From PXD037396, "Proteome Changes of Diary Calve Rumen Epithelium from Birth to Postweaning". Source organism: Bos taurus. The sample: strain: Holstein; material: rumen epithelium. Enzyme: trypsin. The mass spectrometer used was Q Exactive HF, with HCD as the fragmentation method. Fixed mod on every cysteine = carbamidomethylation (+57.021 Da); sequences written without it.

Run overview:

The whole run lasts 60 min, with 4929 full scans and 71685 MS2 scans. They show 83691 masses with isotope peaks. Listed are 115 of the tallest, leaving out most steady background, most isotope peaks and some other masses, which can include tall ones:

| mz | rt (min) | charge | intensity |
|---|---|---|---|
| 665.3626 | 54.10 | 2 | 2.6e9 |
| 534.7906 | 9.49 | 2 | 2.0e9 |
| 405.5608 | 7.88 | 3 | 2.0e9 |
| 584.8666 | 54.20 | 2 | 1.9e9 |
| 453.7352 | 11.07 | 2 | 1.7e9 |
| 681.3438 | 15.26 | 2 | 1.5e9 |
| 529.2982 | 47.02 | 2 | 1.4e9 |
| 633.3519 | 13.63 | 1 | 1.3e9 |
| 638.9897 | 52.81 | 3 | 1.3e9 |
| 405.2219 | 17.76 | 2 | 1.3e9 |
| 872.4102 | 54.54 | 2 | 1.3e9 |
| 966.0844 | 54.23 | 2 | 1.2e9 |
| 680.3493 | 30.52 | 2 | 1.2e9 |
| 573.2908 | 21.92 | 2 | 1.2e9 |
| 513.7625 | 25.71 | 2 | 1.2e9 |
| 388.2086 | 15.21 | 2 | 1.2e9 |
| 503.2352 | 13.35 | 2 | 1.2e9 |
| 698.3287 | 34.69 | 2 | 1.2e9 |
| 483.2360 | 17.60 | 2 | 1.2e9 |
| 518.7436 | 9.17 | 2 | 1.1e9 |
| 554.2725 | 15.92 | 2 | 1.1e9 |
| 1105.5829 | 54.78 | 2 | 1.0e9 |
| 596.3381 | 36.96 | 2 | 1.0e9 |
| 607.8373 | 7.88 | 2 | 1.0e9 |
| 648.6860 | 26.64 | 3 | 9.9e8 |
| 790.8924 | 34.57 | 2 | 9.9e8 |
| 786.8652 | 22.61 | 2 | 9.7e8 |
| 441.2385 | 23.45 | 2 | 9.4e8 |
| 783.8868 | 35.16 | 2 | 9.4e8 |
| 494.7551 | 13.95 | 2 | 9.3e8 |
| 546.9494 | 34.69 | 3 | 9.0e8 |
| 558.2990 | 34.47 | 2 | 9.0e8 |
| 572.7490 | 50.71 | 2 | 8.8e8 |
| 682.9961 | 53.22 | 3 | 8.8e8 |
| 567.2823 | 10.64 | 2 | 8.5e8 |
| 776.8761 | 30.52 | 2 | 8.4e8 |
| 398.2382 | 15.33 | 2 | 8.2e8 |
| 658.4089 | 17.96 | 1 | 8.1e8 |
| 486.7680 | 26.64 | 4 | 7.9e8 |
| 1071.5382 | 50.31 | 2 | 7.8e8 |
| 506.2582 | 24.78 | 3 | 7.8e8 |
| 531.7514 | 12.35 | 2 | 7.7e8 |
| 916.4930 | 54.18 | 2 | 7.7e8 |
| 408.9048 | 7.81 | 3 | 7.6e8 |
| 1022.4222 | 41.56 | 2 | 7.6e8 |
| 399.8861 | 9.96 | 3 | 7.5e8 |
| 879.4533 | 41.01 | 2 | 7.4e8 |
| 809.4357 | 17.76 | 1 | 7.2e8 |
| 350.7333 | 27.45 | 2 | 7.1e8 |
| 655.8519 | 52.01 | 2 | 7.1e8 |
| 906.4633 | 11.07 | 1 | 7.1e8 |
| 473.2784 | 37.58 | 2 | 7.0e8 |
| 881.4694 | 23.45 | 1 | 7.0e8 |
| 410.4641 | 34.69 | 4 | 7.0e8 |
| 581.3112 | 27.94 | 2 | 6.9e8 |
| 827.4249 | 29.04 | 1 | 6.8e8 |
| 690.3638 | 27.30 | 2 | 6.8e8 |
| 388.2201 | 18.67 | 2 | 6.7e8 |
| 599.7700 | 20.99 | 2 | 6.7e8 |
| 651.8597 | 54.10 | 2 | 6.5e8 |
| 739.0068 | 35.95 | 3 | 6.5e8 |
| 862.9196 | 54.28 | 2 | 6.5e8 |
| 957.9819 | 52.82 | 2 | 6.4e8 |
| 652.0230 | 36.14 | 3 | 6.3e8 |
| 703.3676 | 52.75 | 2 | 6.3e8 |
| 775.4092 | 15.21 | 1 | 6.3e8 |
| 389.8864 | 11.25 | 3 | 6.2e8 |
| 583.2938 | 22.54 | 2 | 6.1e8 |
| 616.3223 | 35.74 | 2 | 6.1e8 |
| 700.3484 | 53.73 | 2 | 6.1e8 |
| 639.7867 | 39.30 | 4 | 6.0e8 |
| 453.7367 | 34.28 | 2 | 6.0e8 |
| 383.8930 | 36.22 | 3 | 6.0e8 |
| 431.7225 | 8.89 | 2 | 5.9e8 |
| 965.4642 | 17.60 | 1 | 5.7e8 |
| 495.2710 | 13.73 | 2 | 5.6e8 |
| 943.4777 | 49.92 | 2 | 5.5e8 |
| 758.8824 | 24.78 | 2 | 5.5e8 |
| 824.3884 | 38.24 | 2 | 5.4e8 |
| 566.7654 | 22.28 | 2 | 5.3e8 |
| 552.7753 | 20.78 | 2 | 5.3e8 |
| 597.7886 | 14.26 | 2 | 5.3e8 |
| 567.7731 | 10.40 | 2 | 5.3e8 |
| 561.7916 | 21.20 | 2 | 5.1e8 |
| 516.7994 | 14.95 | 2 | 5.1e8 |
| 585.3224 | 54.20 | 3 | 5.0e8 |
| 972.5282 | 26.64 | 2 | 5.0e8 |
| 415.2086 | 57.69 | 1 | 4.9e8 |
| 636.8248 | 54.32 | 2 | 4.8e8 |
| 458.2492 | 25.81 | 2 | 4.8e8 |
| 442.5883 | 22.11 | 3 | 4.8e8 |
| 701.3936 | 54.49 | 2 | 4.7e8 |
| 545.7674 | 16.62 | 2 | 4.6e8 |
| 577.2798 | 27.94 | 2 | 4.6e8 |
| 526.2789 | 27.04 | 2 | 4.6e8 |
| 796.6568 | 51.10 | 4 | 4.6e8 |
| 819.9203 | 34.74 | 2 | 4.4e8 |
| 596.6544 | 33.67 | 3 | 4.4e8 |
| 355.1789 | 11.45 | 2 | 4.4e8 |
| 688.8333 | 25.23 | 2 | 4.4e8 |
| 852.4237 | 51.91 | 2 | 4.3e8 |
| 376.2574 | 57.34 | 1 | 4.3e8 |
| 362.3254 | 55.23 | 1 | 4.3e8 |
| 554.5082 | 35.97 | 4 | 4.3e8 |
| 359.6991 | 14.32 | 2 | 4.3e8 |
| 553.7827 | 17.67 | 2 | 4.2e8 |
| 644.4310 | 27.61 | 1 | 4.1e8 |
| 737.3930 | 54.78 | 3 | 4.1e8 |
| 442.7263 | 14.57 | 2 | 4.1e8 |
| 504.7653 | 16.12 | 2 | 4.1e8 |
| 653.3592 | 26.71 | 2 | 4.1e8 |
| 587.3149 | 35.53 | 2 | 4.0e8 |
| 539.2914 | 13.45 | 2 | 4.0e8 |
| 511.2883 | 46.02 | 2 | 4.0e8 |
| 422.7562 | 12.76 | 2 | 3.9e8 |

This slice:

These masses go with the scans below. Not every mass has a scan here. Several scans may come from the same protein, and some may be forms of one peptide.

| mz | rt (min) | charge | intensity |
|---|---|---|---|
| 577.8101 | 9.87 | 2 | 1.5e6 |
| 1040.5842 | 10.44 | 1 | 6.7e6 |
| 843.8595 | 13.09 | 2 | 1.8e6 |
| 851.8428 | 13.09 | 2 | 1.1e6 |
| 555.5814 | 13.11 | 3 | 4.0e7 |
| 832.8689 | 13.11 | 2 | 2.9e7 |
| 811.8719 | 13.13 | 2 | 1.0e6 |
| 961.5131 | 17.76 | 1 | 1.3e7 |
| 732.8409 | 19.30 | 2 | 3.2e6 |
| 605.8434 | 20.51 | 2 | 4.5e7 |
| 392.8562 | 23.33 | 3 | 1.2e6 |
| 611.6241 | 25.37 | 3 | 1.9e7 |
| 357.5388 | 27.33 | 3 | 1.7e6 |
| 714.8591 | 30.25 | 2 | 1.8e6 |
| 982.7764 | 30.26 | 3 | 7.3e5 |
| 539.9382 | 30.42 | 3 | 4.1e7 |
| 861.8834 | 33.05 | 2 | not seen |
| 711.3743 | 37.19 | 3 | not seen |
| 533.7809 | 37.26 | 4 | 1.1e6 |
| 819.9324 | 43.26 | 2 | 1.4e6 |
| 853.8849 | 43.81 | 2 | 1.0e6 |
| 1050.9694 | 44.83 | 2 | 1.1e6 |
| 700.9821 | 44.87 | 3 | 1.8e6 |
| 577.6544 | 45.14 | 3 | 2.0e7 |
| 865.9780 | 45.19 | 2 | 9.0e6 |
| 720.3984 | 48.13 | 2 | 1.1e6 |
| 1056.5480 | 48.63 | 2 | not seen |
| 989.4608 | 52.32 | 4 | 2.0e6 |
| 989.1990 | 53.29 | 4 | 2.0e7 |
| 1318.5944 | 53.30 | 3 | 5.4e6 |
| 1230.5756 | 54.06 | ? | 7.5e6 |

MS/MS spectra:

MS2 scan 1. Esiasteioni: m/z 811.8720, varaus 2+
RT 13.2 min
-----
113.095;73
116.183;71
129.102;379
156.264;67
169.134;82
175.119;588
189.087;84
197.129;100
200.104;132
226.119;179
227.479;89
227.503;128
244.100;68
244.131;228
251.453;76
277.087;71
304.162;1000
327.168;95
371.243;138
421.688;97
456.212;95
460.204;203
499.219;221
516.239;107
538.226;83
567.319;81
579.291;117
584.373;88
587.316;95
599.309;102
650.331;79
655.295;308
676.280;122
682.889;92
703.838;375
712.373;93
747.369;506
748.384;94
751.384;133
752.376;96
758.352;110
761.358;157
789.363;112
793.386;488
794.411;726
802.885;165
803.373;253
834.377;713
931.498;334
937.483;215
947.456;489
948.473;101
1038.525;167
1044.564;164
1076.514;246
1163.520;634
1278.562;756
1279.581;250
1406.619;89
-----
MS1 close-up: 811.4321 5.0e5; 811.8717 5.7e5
Rank 1: TDKDSEISCSEPVR
ID confidence: 99%
Protein: Epithelial cell adhesion molecule (EPCAM, Q3T0L5)
Fragment assignments: 175.119 [y1]; 189.087 [a2]; 327.168 [b3-H2O]; 371.243 [y3]; 460.204 [b4]; 587.316 [y5]; 676.280 [b6]; 703.838 [y12++]; 789.363 [b7]; 834.377 [y7]; 947.456 [y8]; 1076.514 [y9]; 1278.562 [y11]

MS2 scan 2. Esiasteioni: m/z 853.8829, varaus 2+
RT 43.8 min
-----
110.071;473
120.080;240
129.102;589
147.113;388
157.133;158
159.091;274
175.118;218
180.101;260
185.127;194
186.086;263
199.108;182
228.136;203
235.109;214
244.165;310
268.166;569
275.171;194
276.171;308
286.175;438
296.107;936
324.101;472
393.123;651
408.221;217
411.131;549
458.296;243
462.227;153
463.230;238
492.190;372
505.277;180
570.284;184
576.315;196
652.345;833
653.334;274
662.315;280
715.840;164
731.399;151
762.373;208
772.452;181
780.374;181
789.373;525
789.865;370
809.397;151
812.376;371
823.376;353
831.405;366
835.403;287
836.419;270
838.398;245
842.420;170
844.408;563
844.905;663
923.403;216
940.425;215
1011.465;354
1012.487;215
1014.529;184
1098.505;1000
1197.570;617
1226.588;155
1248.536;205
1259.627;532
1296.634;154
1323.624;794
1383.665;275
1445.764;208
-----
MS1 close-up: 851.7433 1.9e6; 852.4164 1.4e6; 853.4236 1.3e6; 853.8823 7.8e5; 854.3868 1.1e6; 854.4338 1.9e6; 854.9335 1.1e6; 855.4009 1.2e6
Rank 1: CYSVVSAQCPFGGFK
ID confidence: 99%
Protein: Aldehyde dehydrogenase 1A1 (ALDH1A1, P48644)
Fragment assignments: 120.080 [F immonium]; 129.102 [y1-H2O]; 147.113 [y1]; 268.166 [int SVV-H2O]; 276.171 [y2-H2O]; 286.175 [int SVV]; 296.107 [a2]; 324.101 [b2]; 393.123 [b3-H2O]; 408.221 [y4]; 411.131 [b3]; 492.190 [b4-H2O]; 652.345 [y6]; 812.376 [y7]; 923.403 [y8-NH3]; 940.425 [y8]; 1011.465 [y9]; 1098.505 [y10]; 1197.570 [y11]; 1296.634 [y12]; 1383.665 [y13]

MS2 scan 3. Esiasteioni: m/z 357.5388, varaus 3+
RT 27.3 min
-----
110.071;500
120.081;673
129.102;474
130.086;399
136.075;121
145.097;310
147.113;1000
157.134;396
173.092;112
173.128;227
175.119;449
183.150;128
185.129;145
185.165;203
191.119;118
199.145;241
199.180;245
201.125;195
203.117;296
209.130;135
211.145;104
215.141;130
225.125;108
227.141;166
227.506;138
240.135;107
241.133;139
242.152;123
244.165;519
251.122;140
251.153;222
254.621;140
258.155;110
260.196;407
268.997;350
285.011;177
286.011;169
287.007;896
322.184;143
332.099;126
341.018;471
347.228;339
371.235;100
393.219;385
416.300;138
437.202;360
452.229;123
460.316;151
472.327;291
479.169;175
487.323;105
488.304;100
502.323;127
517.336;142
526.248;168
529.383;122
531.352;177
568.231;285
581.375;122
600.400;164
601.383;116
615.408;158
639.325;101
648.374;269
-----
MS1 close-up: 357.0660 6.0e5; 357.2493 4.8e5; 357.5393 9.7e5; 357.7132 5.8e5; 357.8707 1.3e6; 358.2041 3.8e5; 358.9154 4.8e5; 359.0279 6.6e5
Rank 1: TALHMGSLIK
ID confidence: 99%
Protein: Aldehyde dehydrogenase 1A1 (ALDH1A1, P48644)
Fragment assignments: 110.071 [H immonium]; 129.102 [y1-H2O]; 130.086 [y1-NH3]; 145.097 [a2]; 147.113 [y1]; 173.092 [b2]; 203.117 [b4-H2O++]; 260.196 [y2]; 322.184 [int ALH]; 393.219 [y7++]; 460.316 [y4]; 517.336 [y5]; 648.374 [y6]

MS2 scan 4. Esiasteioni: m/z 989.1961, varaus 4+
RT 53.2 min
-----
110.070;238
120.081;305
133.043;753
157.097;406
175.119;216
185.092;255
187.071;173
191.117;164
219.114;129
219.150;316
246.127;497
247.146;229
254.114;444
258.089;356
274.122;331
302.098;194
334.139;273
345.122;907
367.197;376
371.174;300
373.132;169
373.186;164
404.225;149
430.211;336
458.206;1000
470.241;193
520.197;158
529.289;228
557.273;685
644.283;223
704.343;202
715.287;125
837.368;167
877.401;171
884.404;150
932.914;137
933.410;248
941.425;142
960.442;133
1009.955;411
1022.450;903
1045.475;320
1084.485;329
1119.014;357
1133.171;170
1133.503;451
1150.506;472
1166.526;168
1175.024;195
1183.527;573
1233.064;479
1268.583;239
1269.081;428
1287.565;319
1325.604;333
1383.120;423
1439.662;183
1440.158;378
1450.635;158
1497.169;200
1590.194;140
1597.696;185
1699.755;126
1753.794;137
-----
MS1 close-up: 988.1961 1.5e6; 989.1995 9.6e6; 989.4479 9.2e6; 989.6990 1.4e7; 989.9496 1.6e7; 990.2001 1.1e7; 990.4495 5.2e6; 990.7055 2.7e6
Rank 1: SPCIVFADADLDNAVEFAHQGVFYHQGQCCIAASR
ID confidence: 99%
Protein: Aldehyde dehydrogenase 1A1 (ALDH1A1, P48644)
Fragment assignments: 110.070 [H immonium]; 120.081 [F immonium]; 133.043 [C(cam) immonium]; 157.097 [a2]; 175.119 [y1]; 185.092 [b2]; 187.071 [int AD]; 191.117 [int FA-CO]; 219.114 [int FA]; 219.150 [int VF-CO]; 246.127 [int CI-CO]; 247.146 [int VF]; 258.089 [int PC]; 274.122 [int CI]; 302.098 [int DAD]; 334.139 [int FAD]; 345.122 [b3]; 371.174 [int PCI]; 373.132 [int ADAD]; 404.225 [y4]; 430.211 [a4]; 458.206 [b4]; 470.241 [int PCIV]; 557.273 [b5]; 644.283 [y11++]; 704.343 [b6]; 837.368 [y7]; 877.401 [y15++]; 932.914 [y16-NH3++]; 933.410 [y16-NH3++ 13C]; 941.425 [y16++]; 1009.955 [y17++]; 1022.450 [y9]; 1045.475 [y18++]; 1119.014 [y19++]; 1133.171 [y30+++]; 1133.503 [y30+++ 13C]; 1150.506 [y10]; 1175.024 [y20-NH3++]; 1183.527 [y20++]; 1233.064 [y21++]; 1268.583 [y22++]; 1269.081 [y22++ 13C]; 1287.565 [y11]; 1325.604 [y23++]; 1383.120 [y24++]; 1439.662 [y25++]; 1440.158 [y25++ 13C]; 1450.635 [y12]; 1497.169 [y26++]; 1590.194 [y28++]; 1597.696 [y13]; 1699.755 [b16-H2O]; 1753.794 [y15]

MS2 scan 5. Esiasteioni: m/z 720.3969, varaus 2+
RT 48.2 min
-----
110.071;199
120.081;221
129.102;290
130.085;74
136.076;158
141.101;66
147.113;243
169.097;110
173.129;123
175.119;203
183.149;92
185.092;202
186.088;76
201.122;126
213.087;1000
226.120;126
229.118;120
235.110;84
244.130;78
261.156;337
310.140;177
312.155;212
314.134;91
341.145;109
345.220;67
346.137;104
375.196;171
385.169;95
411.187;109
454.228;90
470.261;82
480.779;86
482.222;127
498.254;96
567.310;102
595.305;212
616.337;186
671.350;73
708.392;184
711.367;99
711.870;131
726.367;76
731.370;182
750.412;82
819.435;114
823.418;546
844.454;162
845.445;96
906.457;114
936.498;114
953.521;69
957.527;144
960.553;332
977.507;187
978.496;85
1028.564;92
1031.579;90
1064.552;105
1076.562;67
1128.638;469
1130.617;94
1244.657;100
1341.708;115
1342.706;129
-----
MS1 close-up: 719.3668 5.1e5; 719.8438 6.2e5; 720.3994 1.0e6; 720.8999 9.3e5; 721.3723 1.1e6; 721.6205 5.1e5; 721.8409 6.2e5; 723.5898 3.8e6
Rank 1: PDVPAPLTNLQFK
ID confidence: 99%
Protein: Aldehyde dehydrogenase 1A1 (ALDH1A1, P48644)
Fragment assignments: 120.081 [F immonium]; 129.102 [y1-H2O]; 130.085 [y1-NH3]; 147.113 [y1]; 185.092 [a2]; 213.087 [b2]; 312.155 [b3]; 480.779 [y8++]; 750.412 [y6]; 960.553 [y8]; 1031.579 [y9]; 1128.638 [y10]

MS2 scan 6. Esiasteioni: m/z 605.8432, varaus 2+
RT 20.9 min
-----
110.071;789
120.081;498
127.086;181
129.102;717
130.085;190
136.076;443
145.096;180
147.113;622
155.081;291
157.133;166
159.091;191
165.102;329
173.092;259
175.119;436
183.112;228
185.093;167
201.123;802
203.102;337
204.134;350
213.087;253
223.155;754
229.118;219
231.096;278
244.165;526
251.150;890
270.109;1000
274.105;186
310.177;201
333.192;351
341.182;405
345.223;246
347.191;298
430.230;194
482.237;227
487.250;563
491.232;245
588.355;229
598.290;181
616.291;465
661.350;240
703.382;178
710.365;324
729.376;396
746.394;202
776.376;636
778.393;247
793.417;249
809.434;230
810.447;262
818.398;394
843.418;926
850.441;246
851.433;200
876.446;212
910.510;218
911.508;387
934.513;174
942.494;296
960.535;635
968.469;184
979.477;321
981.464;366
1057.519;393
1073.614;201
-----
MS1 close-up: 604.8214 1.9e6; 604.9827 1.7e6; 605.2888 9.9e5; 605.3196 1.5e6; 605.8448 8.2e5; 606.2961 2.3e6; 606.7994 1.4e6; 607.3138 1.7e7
Rank 1: HLTISSQLSPK
ID confidence: 99%
Protein: non-specific serine/threonine protein kinase (MAST4, A0ABI0P3P6)
Fragment assignments: 110.071 [H immonium]; 129.102 [y1-H2O]; 130.085 [y1-NH3]; 147.113 [y1]; 223.155 [a2]; 244.165 [y2]; 251.150 [b2]; 729.376 [y7-NH3]; 960.535 [y9]; 1073.614 [y10]
Apparently also in the isolation window: TEEGPTLSYGR, 2+, precursor 605.29. Ions: 175.119 [y1]; 231.096 [b2]; 482.237 [y4]; 793.417 [y7]; 850.441 [y8]; 979.477 [y9]

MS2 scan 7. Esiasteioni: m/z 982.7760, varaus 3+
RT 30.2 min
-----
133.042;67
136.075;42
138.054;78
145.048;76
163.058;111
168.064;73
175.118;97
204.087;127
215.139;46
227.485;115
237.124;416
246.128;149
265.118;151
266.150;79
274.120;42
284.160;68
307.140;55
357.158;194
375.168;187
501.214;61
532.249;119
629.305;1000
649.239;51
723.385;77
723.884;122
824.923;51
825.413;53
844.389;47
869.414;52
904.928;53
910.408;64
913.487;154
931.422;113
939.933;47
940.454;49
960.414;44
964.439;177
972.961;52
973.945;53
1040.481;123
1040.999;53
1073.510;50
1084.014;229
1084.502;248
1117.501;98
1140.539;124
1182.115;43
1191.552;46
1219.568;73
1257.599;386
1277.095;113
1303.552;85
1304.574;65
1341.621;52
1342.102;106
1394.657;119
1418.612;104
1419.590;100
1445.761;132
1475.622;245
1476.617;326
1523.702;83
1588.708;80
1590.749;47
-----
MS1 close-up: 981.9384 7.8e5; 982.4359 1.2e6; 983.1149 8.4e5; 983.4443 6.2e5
Rank 1: TYEDGTISSNAANVEHPSCPPNPAYVR
ID confidence: 99%
Protein: StAR-related lipid transfer protein 5 (STARD5, A1A4M6)
Fragment assignments: 133.042 [C(cam) immonium]; 136.075 [Y immonium]; 175.118 [y1]; 215.139 [int TI]; 237.124 [a2]; 265.118 [b2]; 629.305 [y11++]; 649.239 [b6-H2O]; 913.487 [y8]; 931.422 [y17-NH3++]; 939.933 [y17++]; 1040.481 [y19++]; 1073.510 [y9]; 1084.014 [y20++]; 1140.539 [y21++]; 1219.568 [y23++]; 1257.599 [y11]; 1277.095 [y24++]; 1341.621 [y25++]; 1394.657 [y12]; 1523.702 [y13]

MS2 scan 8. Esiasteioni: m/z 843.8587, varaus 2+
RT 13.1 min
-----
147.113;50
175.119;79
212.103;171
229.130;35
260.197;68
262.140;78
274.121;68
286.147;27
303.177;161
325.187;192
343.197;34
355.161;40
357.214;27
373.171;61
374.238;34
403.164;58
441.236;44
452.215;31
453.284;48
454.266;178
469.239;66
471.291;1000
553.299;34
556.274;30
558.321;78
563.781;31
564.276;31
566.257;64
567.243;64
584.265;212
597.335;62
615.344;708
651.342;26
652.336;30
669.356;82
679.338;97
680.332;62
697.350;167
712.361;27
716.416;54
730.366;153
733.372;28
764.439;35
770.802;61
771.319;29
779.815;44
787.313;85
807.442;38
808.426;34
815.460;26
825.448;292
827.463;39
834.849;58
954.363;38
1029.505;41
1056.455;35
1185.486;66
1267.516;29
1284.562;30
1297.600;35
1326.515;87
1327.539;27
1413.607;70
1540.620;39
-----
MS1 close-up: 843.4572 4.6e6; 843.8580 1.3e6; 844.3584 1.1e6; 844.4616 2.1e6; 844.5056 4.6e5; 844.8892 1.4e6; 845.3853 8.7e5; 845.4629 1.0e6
Rank 1: LCEVEEGDKEDVDK and a sodium ion in place of a proton (+21.982 Da), position not fixed by the fragments
ID confidence: 90%
Protein: Aldehyde dehydrogenase 1A1 (ALDH1A1, P48644)
Fragment assignments: 147.113 [y1]; 262.140 [y2]; 274.121 [b2]; 343.197 [y3-H2O]; 403.164 [b3]; 733.372 [y6]; 770.802 [b13++]; 787.313 [y13++]; 834.849 [precursor-H2O++]; 954.363 [b8]; 1056.455 [y9]; 1185.486 [y10]; 1267.516 [y11-NH3]; 1284.562 [y11]; 1326.515 [b11]; 1413.607 [y12]; 1540.620 [b13]

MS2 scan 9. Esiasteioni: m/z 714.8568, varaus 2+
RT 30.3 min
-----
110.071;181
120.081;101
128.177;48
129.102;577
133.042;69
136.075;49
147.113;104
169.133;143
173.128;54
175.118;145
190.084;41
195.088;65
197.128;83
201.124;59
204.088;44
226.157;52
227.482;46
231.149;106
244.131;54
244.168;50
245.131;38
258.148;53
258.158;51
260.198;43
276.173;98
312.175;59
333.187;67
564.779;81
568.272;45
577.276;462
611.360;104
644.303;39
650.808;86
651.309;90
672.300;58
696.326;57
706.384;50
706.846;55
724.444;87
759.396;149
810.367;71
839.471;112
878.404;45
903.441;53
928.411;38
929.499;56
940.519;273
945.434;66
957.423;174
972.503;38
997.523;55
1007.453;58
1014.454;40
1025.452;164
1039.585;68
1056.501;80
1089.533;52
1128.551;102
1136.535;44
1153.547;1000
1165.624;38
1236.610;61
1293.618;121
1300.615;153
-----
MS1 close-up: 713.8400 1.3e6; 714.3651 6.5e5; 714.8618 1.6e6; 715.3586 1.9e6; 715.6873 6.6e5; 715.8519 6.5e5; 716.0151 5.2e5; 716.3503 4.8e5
Rank 1: KFPVFNPATEEK + a sodium ion in place of a proton (+21.982 Da) (site open)
ID confidence: 90%
Protein: Aldehyde dehydrogenase 1A1 (ALDH1A1, P48644)
Fragment assignments: 120.081 [F immonium]; 129.102 [y1-H2O]; 147.113 [y1]; 258.148 [y2-H2O]; 258.158 [b2-H2O]; 276.173 [b2]; 568.272 [b10-H2O++]; 577.276 [b10++]; 650.808 [y11++]; 651.309 [y11++ 13C]; 696.326 [y6]; 810.367 [y7]; 957.423 [y8]; 1056.501 [y9]; 1136.535 [b10-NH3]; 1153.547 [b10]; 1300.615 [y11]

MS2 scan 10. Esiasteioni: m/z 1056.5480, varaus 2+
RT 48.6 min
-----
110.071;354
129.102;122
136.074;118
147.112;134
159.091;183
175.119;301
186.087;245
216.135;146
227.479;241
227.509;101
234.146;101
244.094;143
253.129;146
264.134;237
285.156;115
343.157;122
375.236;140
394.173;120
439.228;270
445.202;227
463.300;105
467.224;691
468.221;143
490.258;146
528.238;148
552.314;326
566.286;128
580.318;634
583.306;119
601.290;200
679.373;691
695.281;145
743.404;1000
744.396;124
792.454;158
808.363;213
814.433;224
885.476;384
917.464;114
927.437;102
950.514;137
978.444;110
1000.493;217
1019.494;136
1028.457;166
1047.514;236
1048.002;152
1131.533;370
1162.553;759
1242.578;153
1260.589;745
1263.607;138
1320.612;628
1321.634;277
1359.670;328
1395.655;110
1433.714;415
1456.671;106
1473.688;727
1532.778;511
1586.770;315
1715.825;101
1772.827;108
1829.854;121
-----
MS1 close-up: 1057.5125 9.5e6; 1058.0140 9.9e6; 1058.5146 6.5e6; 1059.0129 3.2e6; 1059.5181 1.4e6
Rank 1: ISEHIVIGTPGTVLDWCSK
ID confidence: 99%
Protein: ATP-dependent RNA helicase DDX19A (DDX19A, Q3ZBV2)
Fragment assignments: 110.071 [H immonium]; 129.102 [y1-H2O]; 147.112 [y1]; 159.091 [W immonium]; 216.135 [y2-H2O]; 234.146 [y2]; 394.173 [y3]; 439.228 [a4]; 463.300 [int HIVI]; 467.224 [b4]; 552.314 [a5]; 580.318 [b5]; 583.306 [int PGTVLD]; 679.373 [b6]; 695.281 [y5]; 792.454 [b7]; 808.363 [y6]; 814.433 [y15-H2O++]; 950.514 [b9]; 1162.553 [y10]; 1263.607 [y11]; 1320.612 [y12]; 1433.714 [y13]; 1532.778 [y14]
Apparently also in the isolation window: GQVGGEINVEMDAAPGVDLSR, 2+, precursor 1057.51. Ions: 175.119 [y1]; 186.087 [b2]; 285.156 [b3]; 375.236 [y3]; 490.258 [y4]; 528.238 [b6]; 743.404 [y7]; 885.476 [y9]; 1260.589 [y12]; 1473.688 [y14]; 1586.770 [y15]; 1715.825 [y16]; 1829.854 [y18]

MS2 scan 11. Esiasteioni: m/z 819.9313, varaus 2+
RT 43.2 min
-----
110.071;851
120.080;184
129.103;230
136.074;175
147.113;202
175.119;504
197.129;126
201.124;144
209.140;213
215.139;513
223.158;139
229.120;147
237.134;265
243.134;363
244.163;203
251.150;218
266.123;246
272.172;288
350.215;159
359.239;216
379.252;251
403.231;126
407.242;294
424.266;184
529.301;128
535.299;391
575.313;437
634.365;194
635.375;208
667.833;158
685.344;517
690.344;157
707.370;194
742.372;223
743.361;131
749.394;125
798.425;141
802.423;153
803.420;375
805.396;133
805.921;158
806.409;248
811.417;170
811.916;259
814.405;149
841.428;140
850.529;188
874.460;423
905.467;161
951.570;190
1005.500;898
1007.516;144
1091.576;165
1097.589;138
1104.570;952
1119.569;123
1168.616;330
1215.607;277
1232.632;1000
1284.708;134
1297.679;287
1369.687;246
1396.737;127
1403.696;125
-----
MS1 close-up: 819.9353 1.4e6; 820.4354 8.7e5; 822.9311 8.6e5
Rank 1: GVLHQVMALDSEALR
ID confidence: 99%
Protein: DnaJ homolog subfamily C member 11 (DNAJC11, Q2NL21)
Fragment assignments: 110.071 [H immonium]; 129.103 [a2]; 175.119 [y1]; 201.124 [int LD-CO]; 229.120 [int LD]; 251.150 [int LH]; 266.123 [int HQ]; 350.215 [int VLH]; 359.239 [y3]; 407.242 [b4]; 535.299 [b5]; 575.313 [y5]; 634.365 [b6]; 685.344 [y12++]; 690.344 [y6]; 803.420 [y7]; 811.417 [precursor-NH3++]; 811.916 [precursor-NH3++ 13C]; 874.460 [y8]; 1005.500 [y9]; 1104.570 [y10]; 1215.607 [y11-NH3]; 1232.632 [y11]; 1369.687 [y12]

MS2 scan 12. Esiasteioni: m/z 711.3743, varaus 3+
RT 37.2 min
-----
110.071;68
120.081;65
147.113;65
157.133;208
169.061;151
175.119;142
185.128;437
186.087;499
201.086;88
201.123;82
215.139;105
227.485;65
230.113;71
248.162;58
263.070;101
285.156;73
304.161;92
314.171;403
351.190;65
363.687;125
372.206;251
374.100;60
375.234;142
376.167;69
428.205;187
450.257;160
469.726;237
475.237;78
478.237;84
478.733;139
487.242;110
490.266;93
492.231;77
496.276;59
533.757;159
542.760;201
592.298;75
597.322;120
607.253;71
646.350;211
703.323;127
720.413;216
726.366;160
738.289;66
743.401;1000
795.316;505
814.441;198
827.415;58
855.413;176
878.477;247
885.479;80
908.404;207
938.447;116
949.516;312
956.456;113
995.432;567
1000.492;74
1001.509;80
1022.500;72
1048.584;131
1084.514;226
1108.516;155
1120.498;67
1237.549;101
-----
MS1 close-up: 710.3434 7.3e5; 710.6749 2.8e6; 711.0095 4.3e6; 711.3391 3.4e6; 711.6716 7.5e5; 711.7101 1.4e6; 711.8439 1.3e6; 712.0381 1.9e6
Rank 1: RGHVFEETQVAGTPMFVVK
ID confidence: 99%
Protein: Elongation factor 2 (EEF2, Q3SYU2)
Fragment assignments: 110.071 [H immonium]; 120.081 [F immonium]; 147.113 [y1]; 230.113 [int AGT]; 351.190 [b3]; 363.687 [b6++]; 376.167 [int PMF]; 428.205 [b7++]; 450.257 [b4]; 469.726 [b8-H2O++]; 475.237 [int PMFV]; 478.733 [b8++]; 533.757 [b9-H2O++]; 542.760 [b9++]; 592.298 [b10++]; 597.322 [b5]; 720.413 [y6]; 726.366 [b6]; 827.415 [a7]; 855.413 [b7]; 878.477 [y8]; 938.447 [b8-H2O]; 949.516 [y9]; 956.456 [b8]; 1048.584 [y10]; 1084.514 [b9]
Apparently also in the isolation window: GQVGGEINVEM[Oxidation]DAAPGVDLSR, 3+, precursor 710.67. Ions: 175.119 [y1]; 186.087 [b2]; 285.156 [b3]; 375.234 [y3]; 646.350 [y6]; 743.401 [y7]; 814.441 [y8]; 885.479 [y9]

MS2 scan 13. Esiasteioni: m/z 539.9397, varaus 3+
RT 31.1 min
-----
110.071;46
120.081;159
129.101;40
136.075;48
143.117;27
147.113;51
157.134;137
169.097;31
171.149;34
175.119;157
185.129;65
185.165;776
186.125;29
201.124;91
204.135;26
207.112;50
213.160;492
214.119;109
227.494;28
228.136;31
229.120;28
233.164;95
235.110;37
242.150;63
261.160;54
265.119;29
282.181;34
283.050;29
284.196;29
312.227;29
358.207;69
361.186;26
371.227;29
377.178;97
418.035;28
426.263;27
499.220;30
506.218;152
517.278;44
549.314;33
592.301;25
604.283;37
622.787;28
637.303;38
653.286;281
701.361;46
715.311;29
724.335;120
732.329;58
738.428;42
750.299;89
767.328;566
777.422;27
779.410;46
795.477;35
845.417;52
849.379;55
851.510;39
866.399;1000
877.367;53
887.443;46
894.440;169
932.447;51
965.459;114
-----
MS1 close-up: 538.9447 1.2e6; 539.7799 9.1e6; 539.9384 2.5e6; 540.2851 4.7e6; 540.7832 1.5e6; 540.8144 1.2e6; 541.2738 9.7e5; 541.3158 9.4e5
Rank 1: IFINNEWHSSVSGK
ID confidence: 90%
Protein: Aldehyde dehydrogenase 1A1 (ALDH1A1, P48644)
Fragment assignments: 110.071 [H immonium]; 120.081 [F immonium]; 129.101 [y1-H2O]; 147.113 [y1]; 186.125 [y2-H2O]; 204.135 [y2]; 233.164 [a2]; 261.160 [b2]; 622.787 [y11++]; 701.361 [y7]; 887.443 [y8]

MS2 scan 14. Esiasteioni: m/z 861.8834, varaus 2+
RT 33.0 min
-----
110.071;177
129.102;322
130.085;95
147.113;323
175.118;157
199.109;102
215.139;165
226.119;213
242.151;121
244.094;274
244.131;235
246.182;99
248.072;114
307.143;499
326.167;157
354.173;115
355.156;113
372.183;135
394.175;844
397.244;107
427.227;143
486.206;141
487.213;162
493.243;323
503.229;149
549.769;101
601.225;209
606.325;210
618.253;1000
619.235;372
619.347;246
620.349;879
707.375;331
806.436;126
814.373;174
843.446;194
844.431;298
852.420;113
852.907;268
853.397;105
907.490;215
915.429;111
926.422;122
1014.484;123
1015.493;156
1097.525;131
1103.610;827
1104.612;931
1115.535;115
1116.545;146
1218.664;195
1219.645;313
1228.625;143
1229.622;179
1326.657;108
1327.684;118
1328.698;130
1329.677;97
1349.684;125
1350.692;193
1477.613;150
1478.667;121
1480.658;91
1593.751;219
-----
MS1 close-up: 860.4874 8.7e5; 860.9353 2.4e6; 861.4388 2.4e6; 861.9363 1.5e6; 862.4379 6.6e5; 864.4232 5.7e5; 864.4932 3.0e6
Rank 1: no peptide assigned

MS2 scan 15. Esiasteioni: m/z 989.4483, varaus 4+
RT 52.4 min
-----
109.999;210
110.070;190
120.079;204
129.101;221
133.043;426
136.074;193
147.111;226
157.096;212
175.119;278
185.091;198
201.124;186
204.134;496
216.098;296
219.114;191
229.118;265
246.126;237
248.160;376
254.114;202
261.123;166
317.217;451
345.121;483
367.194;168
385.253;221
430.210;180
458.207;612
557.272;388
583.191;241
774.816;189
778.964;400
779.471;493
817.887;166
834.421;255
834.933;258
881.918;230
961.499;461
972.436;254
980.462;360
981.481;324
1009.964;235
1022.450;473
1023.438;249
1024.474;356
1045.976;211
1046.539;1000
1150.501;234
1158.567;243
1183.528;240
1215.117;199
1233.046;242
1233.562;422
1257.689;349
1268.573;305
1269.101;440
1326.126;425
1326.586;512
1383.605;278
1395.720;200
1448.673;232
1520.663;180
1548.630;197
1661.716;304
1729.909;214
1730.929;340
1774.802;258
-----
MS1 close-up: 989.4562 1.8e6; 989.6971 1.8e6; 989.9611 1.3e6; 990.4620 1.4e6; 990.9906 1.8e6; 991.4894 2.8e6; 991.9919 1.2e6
Compared with scan 4, the neutral mass is about 1.01 Da heavier. Recurring here: that scan's b5, y1, y9, y10, y17++, y20++, y21++ and y22++. Shifted by that mass, divided by the ion's charge: scan 4's y24++ to 1383.605.
Rank 1: SPCIVFADADLDN[Deamidated]AVEFAHQGVFYHQGQCCIAASR
ID confidence: 50%
Runners-up: SPCIVFADADLDNAVEFAHQGVFYHQGQCCIAASR as its M+1 isotope - 35%; none of these - 15%
Protein: Aldehyde dehydrogenase 1A1 (ALDH1A1, P48644)
Fragment assignments, taking the likeliest candidate: 110.070 [H immonium]; 120.079 [F immonium]; 133.043 [C(cam) immonium]; 136.074 [Y immonium]; 157.096 [a2]; 175.119 [y1]; 185.091 [b2]; 345.121 [b3]; 430.210 [a4]; 458.207 [b4]; 557.272 [b5]; 1009.964 [y17++]; 1022.450 [y9]; 1150.501 [y10]; 1183.528 [y20++]; 1233.046 [y21++]; 1268.573 [y22++]; 1383.605 [y24++]

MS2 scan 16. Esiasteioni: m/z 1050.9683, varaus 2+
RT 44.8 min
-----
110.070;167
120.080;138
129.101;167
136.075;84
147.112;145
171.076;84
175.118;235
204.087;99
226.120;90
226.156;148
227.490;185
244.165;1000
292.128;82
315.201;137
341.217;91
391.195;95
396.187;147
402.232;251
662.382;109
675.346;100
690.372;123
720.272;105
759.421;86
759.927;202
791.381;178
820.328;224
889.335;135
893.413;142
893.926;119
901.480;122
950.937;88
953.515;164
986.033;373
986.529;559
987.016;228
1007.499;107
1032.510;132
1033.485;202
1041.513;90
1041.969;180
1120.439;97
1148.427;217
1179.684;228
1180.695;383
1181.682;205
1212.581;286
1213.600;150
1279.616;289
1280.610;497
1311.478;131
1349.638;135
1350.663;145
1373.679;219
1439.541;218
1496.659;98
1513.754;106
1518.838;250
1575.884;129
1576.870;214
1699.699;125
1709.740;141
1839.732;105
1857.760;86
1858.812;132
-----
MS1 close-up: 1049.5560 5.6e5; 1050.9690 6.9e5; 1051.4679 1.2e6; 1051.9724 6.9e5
Rank 1: AEDSGEYHCVYQFLSAPK
ID confidence: 99%
Protein: Neuroplastin (NPTN, A0A3Q1LL79)
Fragment assignments: 110.070 [H immonium]; 120.080 [F immonium]; 129.101 [y1-H2O]; 136.075 [Y immonium]; 147.112 [y1]; 226.156 [y2-H2O]; 244.165 [y2]; 315.201 [y3]; 391.195 [int VYQ]; 402.232 [y4]; 662.382 [y6]; 675.346 [y11++]; 720.272 [b12++]; 889.335 [b8]; 893.413 [y15++]; 950.937 [y16++]; 953.515 [y8]; 1041.969 [precursor-H2O++]; 1148.427 [b10]; 1311.478 [b11]; 1439.541 [b12]; 1699.699 [b14]; 1839.732 [b16-H2O]; 1857.760 [b16]

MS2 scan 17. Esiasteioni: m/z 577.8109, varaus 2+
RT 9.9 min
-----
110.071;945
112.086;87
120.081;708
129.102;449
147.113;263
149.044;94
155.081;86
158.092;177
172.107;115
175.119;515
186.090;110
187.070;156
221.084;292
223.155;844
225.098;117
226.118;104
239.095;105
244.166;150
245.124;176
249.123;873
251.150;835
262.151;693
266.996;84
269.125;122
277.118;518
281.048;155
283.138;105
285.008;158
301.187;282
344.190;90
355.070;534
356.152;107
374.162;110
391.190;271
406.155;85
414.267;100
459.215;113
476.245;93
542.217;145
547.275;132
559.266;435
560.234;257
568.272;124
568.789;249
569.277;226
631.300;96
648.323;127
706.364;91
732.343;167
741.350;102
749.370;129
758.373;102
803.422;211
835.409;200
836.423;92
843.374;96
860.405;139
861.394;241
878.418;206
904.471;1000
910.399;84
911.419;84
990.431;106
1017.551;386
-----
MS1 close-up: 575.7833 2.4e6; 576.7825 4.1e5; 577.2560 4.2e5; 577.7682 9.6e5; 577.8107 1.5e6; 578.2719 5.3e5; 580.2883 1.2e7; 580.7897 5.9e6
Rank 1: HLTSSSQLGPK
ID confidence: 99%
Protein: non-specific serine/threonine protein kinase (MAST4, A0ABI0P3P6)
Fragment assignments: 110.071 [H immonium]; 129.102 [y1-H2O]; 147.113 [y1]; 223.155 [a2]; 244.166 [y2]; 251.150 [b2]; 301.187 [y3]; 414.267 [y4]; 741.350 [b7]; 803.422 [y8]; 836.423 [b8-H2O]; 904.471 [y9]; 1017.551 [y10]

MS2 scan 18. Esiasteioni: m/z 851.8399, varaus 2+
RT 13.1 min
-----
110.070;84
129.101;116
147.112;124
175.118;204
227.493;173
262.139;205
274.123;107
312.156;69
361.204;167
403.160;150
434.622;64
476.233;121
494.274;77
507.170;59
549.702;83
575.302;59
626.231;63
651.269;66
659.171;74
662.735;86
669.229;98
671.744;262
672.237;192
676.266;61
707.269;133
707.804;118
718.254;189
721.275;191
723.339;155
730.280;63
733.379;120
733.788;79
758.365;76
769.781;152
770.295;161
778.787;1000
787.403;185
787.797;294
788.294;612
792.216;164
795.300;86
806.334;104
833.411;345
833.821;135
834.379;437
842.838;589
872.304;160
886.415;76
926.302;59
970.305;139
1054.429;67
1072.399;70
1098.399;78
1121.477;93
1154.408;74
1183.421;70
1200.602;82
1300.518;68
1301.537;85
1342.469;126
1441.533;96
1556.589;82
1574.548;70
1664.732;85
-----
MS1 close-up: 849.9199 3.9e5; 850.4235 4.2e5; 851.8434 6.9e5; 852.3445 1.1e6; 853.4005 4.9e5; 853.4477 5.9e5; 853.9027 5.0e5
Against scan 8, this peptide measures about 15.96 Da heavier. Shared peaks include that scan's b2, b3, y1, y2 and y6. Moved by the same mass, divided by the ion's charge: scan 8's b8 to 970.305, b11 to 1342.469, b13 to 1556.589, b13++ to 778.787, y11 to 1300.518.
Rank 1: LCEVEEGDKEDVDK + a calcium ion in place of two protons (+37.947 Da) (site open)
ID confidence: 90%
Protein: Aldehyde dehydrogenase 1A1 (ALDH1A1, P48644)
Fragment assignments: 129.101 [y1-H2O]; 147.112 [y1]; 262.139 [y2]; 274.123 [b2]; 361.204 [y3]; 403.160 [b3]; 476.233 [y4]; 549.702 [b9++]; 662.735 [b11-H2O++]; 669.229 [b5]; 671.744 [b11++]; 721.275 [b12++]; 733.379 [y6]; 769.781 [b13-H2O++]; 778.787 [b13++]; 795.300 [y13++]; 842.838 [precursor-H2O++]; 970.305 [b8]; 1098.399 [b9]; 1183.421 [y10-H2O]; 1300.518 [y11]; 1342.469 [b11]; 1441.533 [b12]; 1556.589 [b13]

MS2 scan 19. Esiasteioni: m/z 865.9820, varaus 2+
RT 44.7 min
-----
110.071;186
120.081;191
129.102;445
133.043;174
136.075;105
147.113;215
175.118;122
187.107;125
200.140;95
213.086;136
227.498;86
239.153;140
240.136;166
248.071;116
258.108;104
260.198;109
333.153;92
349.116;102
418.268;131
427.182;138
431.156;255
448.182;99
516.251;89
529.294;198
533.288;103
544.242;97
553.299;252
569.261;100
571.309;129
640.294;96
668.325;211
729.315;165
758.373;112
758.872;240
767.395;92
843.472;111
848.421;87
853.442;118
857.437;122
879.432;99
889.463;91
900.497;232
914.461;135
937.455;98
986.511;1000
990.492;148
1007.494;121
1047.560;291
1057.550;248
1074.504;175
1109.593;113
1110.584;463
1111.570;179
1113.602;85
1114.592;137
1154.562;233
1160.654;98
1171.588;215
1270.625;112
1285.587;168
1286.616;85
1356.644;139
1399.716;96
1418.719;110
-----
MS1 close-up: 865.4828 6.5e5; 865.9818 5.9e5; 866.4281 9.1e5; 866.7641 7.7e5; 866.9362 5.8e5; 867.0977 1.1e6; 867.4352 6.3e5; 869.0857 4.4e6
Rank 1: IAKEEIFGPVQQIMK
ID confidence: 90%
Protein: Aldehyde dehydrogenase 1A1 (ALDH1A1, P48644)
Fragment assignments: 120.081 [F immonium]; 129.102 [y1-H2O]; 147.113 [y1]; 553.299 [b5-H2O]; 571.309 [b5]; 843.472 [y7]; 900.497 [y8]; 1047.560 [y9]; 1160.654 [y10]; 1418.719 [y12]
Apparently also in the isolation window: QGFDLNAPGGEIDASLK, 2+, precursor 866.43. Ions: 260.198 [y2]; 333.153 [b3]; 418.268 [y4]; 448.182 [b4]; 889.463 [y9]; 986.511 [y10]; 1057.550 [y11]; 1171.588 [y12]

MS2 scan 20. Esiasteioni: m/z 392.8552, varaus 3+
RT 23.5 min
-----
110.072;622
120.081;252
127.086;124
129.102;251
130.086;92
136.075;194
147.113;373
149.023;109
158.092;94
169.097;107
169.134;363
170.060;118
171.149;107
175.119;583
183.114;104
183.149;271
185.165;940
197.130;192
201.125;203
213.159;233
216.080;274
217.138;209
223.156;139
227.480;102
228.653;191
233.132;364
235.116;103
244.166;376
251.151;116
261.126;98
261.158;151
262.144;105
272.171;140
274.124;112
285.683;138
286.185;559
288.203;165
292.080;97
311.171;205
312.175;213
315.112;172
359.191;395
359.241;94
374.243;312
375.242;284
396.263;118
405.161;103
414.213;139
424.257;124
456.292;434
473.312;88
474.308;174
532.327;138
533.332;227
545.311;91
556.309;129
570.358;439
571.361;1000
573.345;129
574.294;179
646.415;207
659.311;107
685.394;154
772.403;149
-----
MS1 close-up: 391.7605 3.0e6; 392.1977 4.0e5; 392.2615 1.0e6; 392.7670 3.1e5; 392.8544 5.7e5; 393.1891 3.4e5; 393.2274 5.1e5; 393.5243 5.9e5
Rank 1: LCMLYHPDK
ID confidence: 99%
Protein: DnaJ homolog subfamily C member 11 (DNAJC11, Q2NL21)
Fragment assignments: 110.072 [H immonium]; 129.102 [y1-H2O]; 130.086 [y1-NH3]; 136.075 [Y immonium]; 147.113 [y1]; 262.144 [y2]; 274.124 [b2]; 359.191 [y3]; 405.161 [b3]; 659.311 [y5]; 772.403 [y6]

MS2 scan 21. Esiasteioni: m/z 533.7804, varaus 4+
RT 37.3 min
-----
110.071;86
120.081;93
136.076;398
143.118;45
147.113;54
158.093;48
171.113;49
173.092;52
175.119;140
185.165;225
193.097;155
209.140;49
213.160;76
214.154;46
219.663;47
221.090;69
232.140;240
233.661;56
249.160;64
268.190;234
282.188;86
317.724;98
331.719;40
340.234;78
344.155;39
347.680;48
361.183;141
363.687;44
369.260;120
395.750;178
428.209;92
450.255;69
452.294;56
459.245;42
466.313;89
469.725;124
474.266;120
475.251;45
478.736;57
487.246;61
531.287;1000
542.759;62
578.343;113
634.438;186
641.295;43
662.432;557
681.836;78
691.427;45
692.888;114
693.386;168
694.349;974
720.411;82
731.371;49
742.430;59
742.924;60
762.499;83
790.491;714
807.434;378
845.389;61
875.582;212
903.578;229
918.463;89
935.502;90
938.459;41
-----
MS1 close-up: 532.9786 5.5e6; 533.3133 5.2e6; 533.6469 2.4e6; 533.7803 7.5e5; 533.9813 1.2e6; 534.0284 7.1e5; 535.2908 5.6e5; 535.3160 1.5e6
Same neutral mass as scan 12, in a different charge state and at about the same time. The peaks in common include scan 12's b4, b6++, b7++, b8++, b9++, y1 and y6.
Rank 1: RGHVFEETQVAGTPMFVVK
ID confidence: 90%
Protein: Elongation factor 2 (EEF2, Q3SYU2)
Fragment assignments: 110.071 [H immonium]; 120.081 [F immonium]; 147.113 [y1]; 363.687 [b6++]; 428.209 [b7++]; 450.255 [b4]; 469.725 [b8-H2O++]; 478.736 [b8++]; 542.759 [b9++]; 720.411 [y6]
Apparently also in the isolation window: LVRPPVQIYGIEGR, 3+, precursor 532.98. Ions: 175.119 [y1]; 213.160 [b2]; 232.140 [y2]; 361.183 [y3]; 369.260 [b3]; 466.313 [b4]; 474.266 [y4]; 531.287 [y5]; 662.432 [b6]; 694.349 [y6]; 790.491 [b7]; 807.434 [y7]; 903.578 [b8]

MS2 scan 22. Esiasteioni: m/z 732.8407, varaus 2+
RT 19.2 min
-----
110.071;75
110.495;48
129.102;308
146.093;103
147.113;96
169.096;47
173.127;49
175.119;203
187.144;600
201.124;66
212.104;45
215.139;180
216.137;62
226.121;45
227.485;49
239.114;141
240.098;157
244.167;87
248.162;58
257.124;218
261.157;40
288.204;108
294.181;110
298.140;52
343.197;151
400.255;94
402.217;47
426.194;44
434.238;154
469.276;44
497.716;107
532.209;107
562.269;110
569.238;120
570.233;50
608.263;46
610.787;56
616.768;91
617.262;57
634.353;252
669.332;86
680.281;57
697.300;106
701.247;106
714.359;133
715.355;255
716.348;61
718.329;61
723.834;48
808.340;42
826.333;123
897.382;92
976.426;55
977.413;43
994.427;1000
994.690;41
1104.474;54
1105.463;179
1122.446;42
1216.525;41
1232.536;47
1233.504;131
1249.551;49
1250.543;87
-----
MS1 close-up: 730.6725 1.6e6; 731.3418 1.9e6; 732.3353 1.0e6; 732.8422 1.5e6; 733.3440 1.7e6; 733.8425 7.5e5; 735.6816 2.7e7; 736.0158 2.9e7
Rank 1: TIQQPAEQCDFK
ID confidence: 99%
Protein: Cathelicidin-4 (CATHL4, P33046)
Fragment assignments: 129.102 [y1-H2O]; 147.113 [y1]; 169.096 [int PA]; 187.144 [a2]; 215.139 [b2]; 257.124 [int QQ]; 294.181 [y2]; 298.140 [int PAE]; 343.197 [b3]; 497.716 [y8++]; 569.238 [y4]; 616.768 [y10-H2O++]; 617.262 [y10-NH3++]; 680.281 [y5-NH3]; 697.300 [y5]; 723.834 [precursor-H2O++]; 808.340 [y6-H2O]; 826.333 [y6]; 897.382 [y7]; 976.426 [y8-H2O]; 977.413 [y8-NH3]; 994.427 [y8]; 1104.474 [y9-H2O]; 1105.463 [y9-NH3]; 1232.536 [y10-H2O]; 1233.504 [y10-NH3]; 1250.543 [y10]

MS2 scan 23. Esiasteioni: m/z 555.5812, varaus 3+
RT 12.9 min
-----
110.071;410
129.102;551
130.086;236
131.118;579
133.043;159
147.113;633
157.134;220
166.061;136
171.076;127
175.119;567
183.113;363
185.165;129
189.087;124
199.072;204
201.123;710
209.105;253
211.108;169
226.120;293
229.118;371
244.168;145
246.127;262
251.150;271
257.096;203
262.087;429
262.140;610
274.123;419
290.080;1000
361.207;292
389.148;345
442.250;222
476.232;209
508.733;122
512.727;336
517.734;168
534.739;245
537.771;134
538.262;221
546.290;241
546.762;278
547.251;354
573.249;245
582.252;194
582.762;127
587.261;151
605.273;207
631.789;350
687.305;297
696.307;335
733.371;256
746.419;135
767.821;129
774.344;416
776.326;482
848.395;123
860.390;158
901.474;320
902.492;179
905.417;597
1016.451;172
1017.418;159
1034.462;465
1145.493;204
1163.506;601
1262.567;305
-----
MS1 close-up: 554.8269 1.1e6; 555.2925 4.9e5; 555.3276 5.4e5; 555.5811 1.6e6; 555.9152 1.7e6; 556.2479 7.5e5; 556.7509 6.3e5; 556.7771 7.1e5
Against scan 8, this peptide measures about 21.98 Da lighter. Recurring here: that scan's b2, y1, y2 and y6. Shifted by that mass, divided by the ion's charge: scan 8's y9 to 1034.462, y10 to 1163.506, y11 to 1262.567, y13++ to 776.326.
Rank 1: LCEVEEGDKEDVDK
ID confidence: 99%
Protein: Aldehyde dehydrogenase 1A1 (ALDH1A1, P48644)
Fragment assignments: 129.102 [y1-H2O]; 130.086 [y1-NH3]; 133.043 [C(cam) immonium]; 147.113 [y1]; 201.123 [int EV-CO]; 211.108 [int EV-H2O]; 229.118 [int EV]; 246.127 [a2]; 262.087 [int CE-CO]; 262.140 [y2]; 274.123 [b2]; 290.080 [int CE]; 361.207 [y3]; 389.148 [int CEV]; 476.232 [y4]; 508.733 [y9-H2O++]; 517.734 [y9++]; 573.249 [y10-H2O++]; 582.252 [y10++]; 587.261 [y5-H2O]; 605.273 [y5]; 631.789 [y11++]; 687.305 [y12-H2O++]; 696.307 [y12++]; 733.371 [y6]; 767.821 [y13-NH3++]; 776.326 [y13++]; 848.395 [y7]; 905.417 [y8]; 1016.451 [y9-H2O]; 1017.418 [y9-NH3]; 1034.462 [y9]; 1145.493 [y10-H2O]; 1163.506 [y10]; 1262.567 [y11]

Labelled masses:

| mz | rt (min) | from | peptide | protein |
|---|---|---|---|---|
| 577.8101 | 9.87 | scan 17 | HLTSSSQLGPK | MAST4 |
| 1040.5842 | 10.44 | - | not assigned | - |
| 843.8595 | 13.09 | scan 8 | LCEVEEGDKEDVDK + a sodium ion in place of a proton (+21.982 Da) (site open) | ALDH1A1 |
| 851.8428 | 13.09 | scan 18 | LCEVEEGDKEDVDK with a calcium ion in place of two protons (+37.947 Da); the site is not settled | ALDH1A1 |
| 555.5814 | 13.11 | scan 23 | LCEVEEGDKEDVDK | ALDH1A1 |
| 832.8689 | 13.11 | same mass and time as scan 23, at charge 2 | LCEVEEGDKEDVDK | ALDH1A1 |
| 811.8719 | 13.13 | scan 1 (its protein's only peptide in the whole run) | TDKDSEISCSEPVR | EPCAM (rests on one peptide) |
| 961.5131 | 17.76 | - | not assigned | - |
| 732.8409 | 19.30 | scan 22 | TIQQPAEQCDFK | CATHL4 |
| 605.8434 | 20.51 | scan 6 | HLTISSQLSPK | MAST4 |
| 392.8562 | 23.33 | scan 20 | LCMLYHPDK | DNAJC11 |
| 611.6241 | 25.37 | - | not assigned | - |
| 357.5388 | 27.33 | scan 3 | TALHMGSLIK | ALDH1A1 |
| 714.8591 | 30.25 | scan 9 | KFPVFNPATEEK plus a sodium ion in place of a proton (+21.982 Da), site not determined | ALDH1A1 |
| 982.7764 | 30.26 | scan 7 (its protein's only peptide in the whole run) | TYEDGTISSNAANVEHPSCPPNPAYVR | STARD5 (rests on one peptide) |
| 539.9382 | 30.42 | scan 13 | IFINNEWHSSVSGK | ALDH1A1 |
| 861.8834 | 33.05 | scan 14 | not assigned | - |
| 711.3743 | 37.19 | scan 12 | RGHVFEETQVAGTPMFVVK | EEF2 |
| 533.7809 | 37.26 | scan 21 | RGHVFEETQVAGTPMFVVK | EEF2 |
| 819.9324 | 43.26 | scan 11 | GVLHQVMALDSEALR | DNAJC11 |
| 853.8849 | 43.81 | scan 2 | CYSVVSAQCPFGGFK | ALDH1A1 |
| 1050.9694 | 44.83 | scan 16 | AEDSGEYHCVYQFLSAPK | NPTN |
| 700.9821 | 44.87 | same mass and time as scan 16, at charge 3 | AEDSGEYHCVYQFLSAPK | NPTN |
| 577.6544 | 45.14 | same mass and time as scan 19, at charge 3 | IAKEEIFGPVQQIMK | ALDH1A1 |
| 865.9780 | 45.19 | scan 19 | IAKEEIFGPVQQIMK | ALDH1A1 |
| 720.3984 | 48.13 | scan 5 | PDVPAPLTNLQFK | ALDH1A1 |
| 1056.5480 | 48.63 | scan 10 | ISEHIVIGTPGTVLDWCSK | DDX19A |
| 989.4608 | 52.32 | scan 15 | SPCIVFADADLDN[Deamidated]AVEFAHQGVFYHQGQCCIAASR (uncertain) | ALDH1A1 |
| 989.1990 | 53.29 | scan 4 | SPCIVFADADLDNAVEFAHQGVFYHQGQCCIAASR | ALDH1A1 |
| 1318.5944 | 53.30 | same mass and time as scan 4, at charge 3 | SPCIVFADADLDNAVEFAHQGVFYHQGQCCIAASR | ALDH1A1 |
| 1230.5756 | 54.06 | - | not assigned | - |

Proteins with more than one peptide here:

- Scans 2, 3, 4, 5, 8, 9, 13, 15, 18, 19 and 23: 8 peptides of Aldehyde dehydrogenase 1A1 (ALDH1A1, P48644). These scans cover residues 7-19, 23-62, 201-210, 274-308, 396-410 and 456-470 of its 501 residues.
- Scans 6 and 17: 2 peptides of non-specific serine/threonine protein kinase (MAST4, A0ABI0P3P6). These scans cover residues 2198-2208 and 2242-2252 of its 3276 residues.
- Scans 11 and 20: 2 peptides of DnaJ homolog subfamily C member 11 (DNAJC11, Q2NL21). These scans cover residues 37-45 and 533-547 of its 559 residues.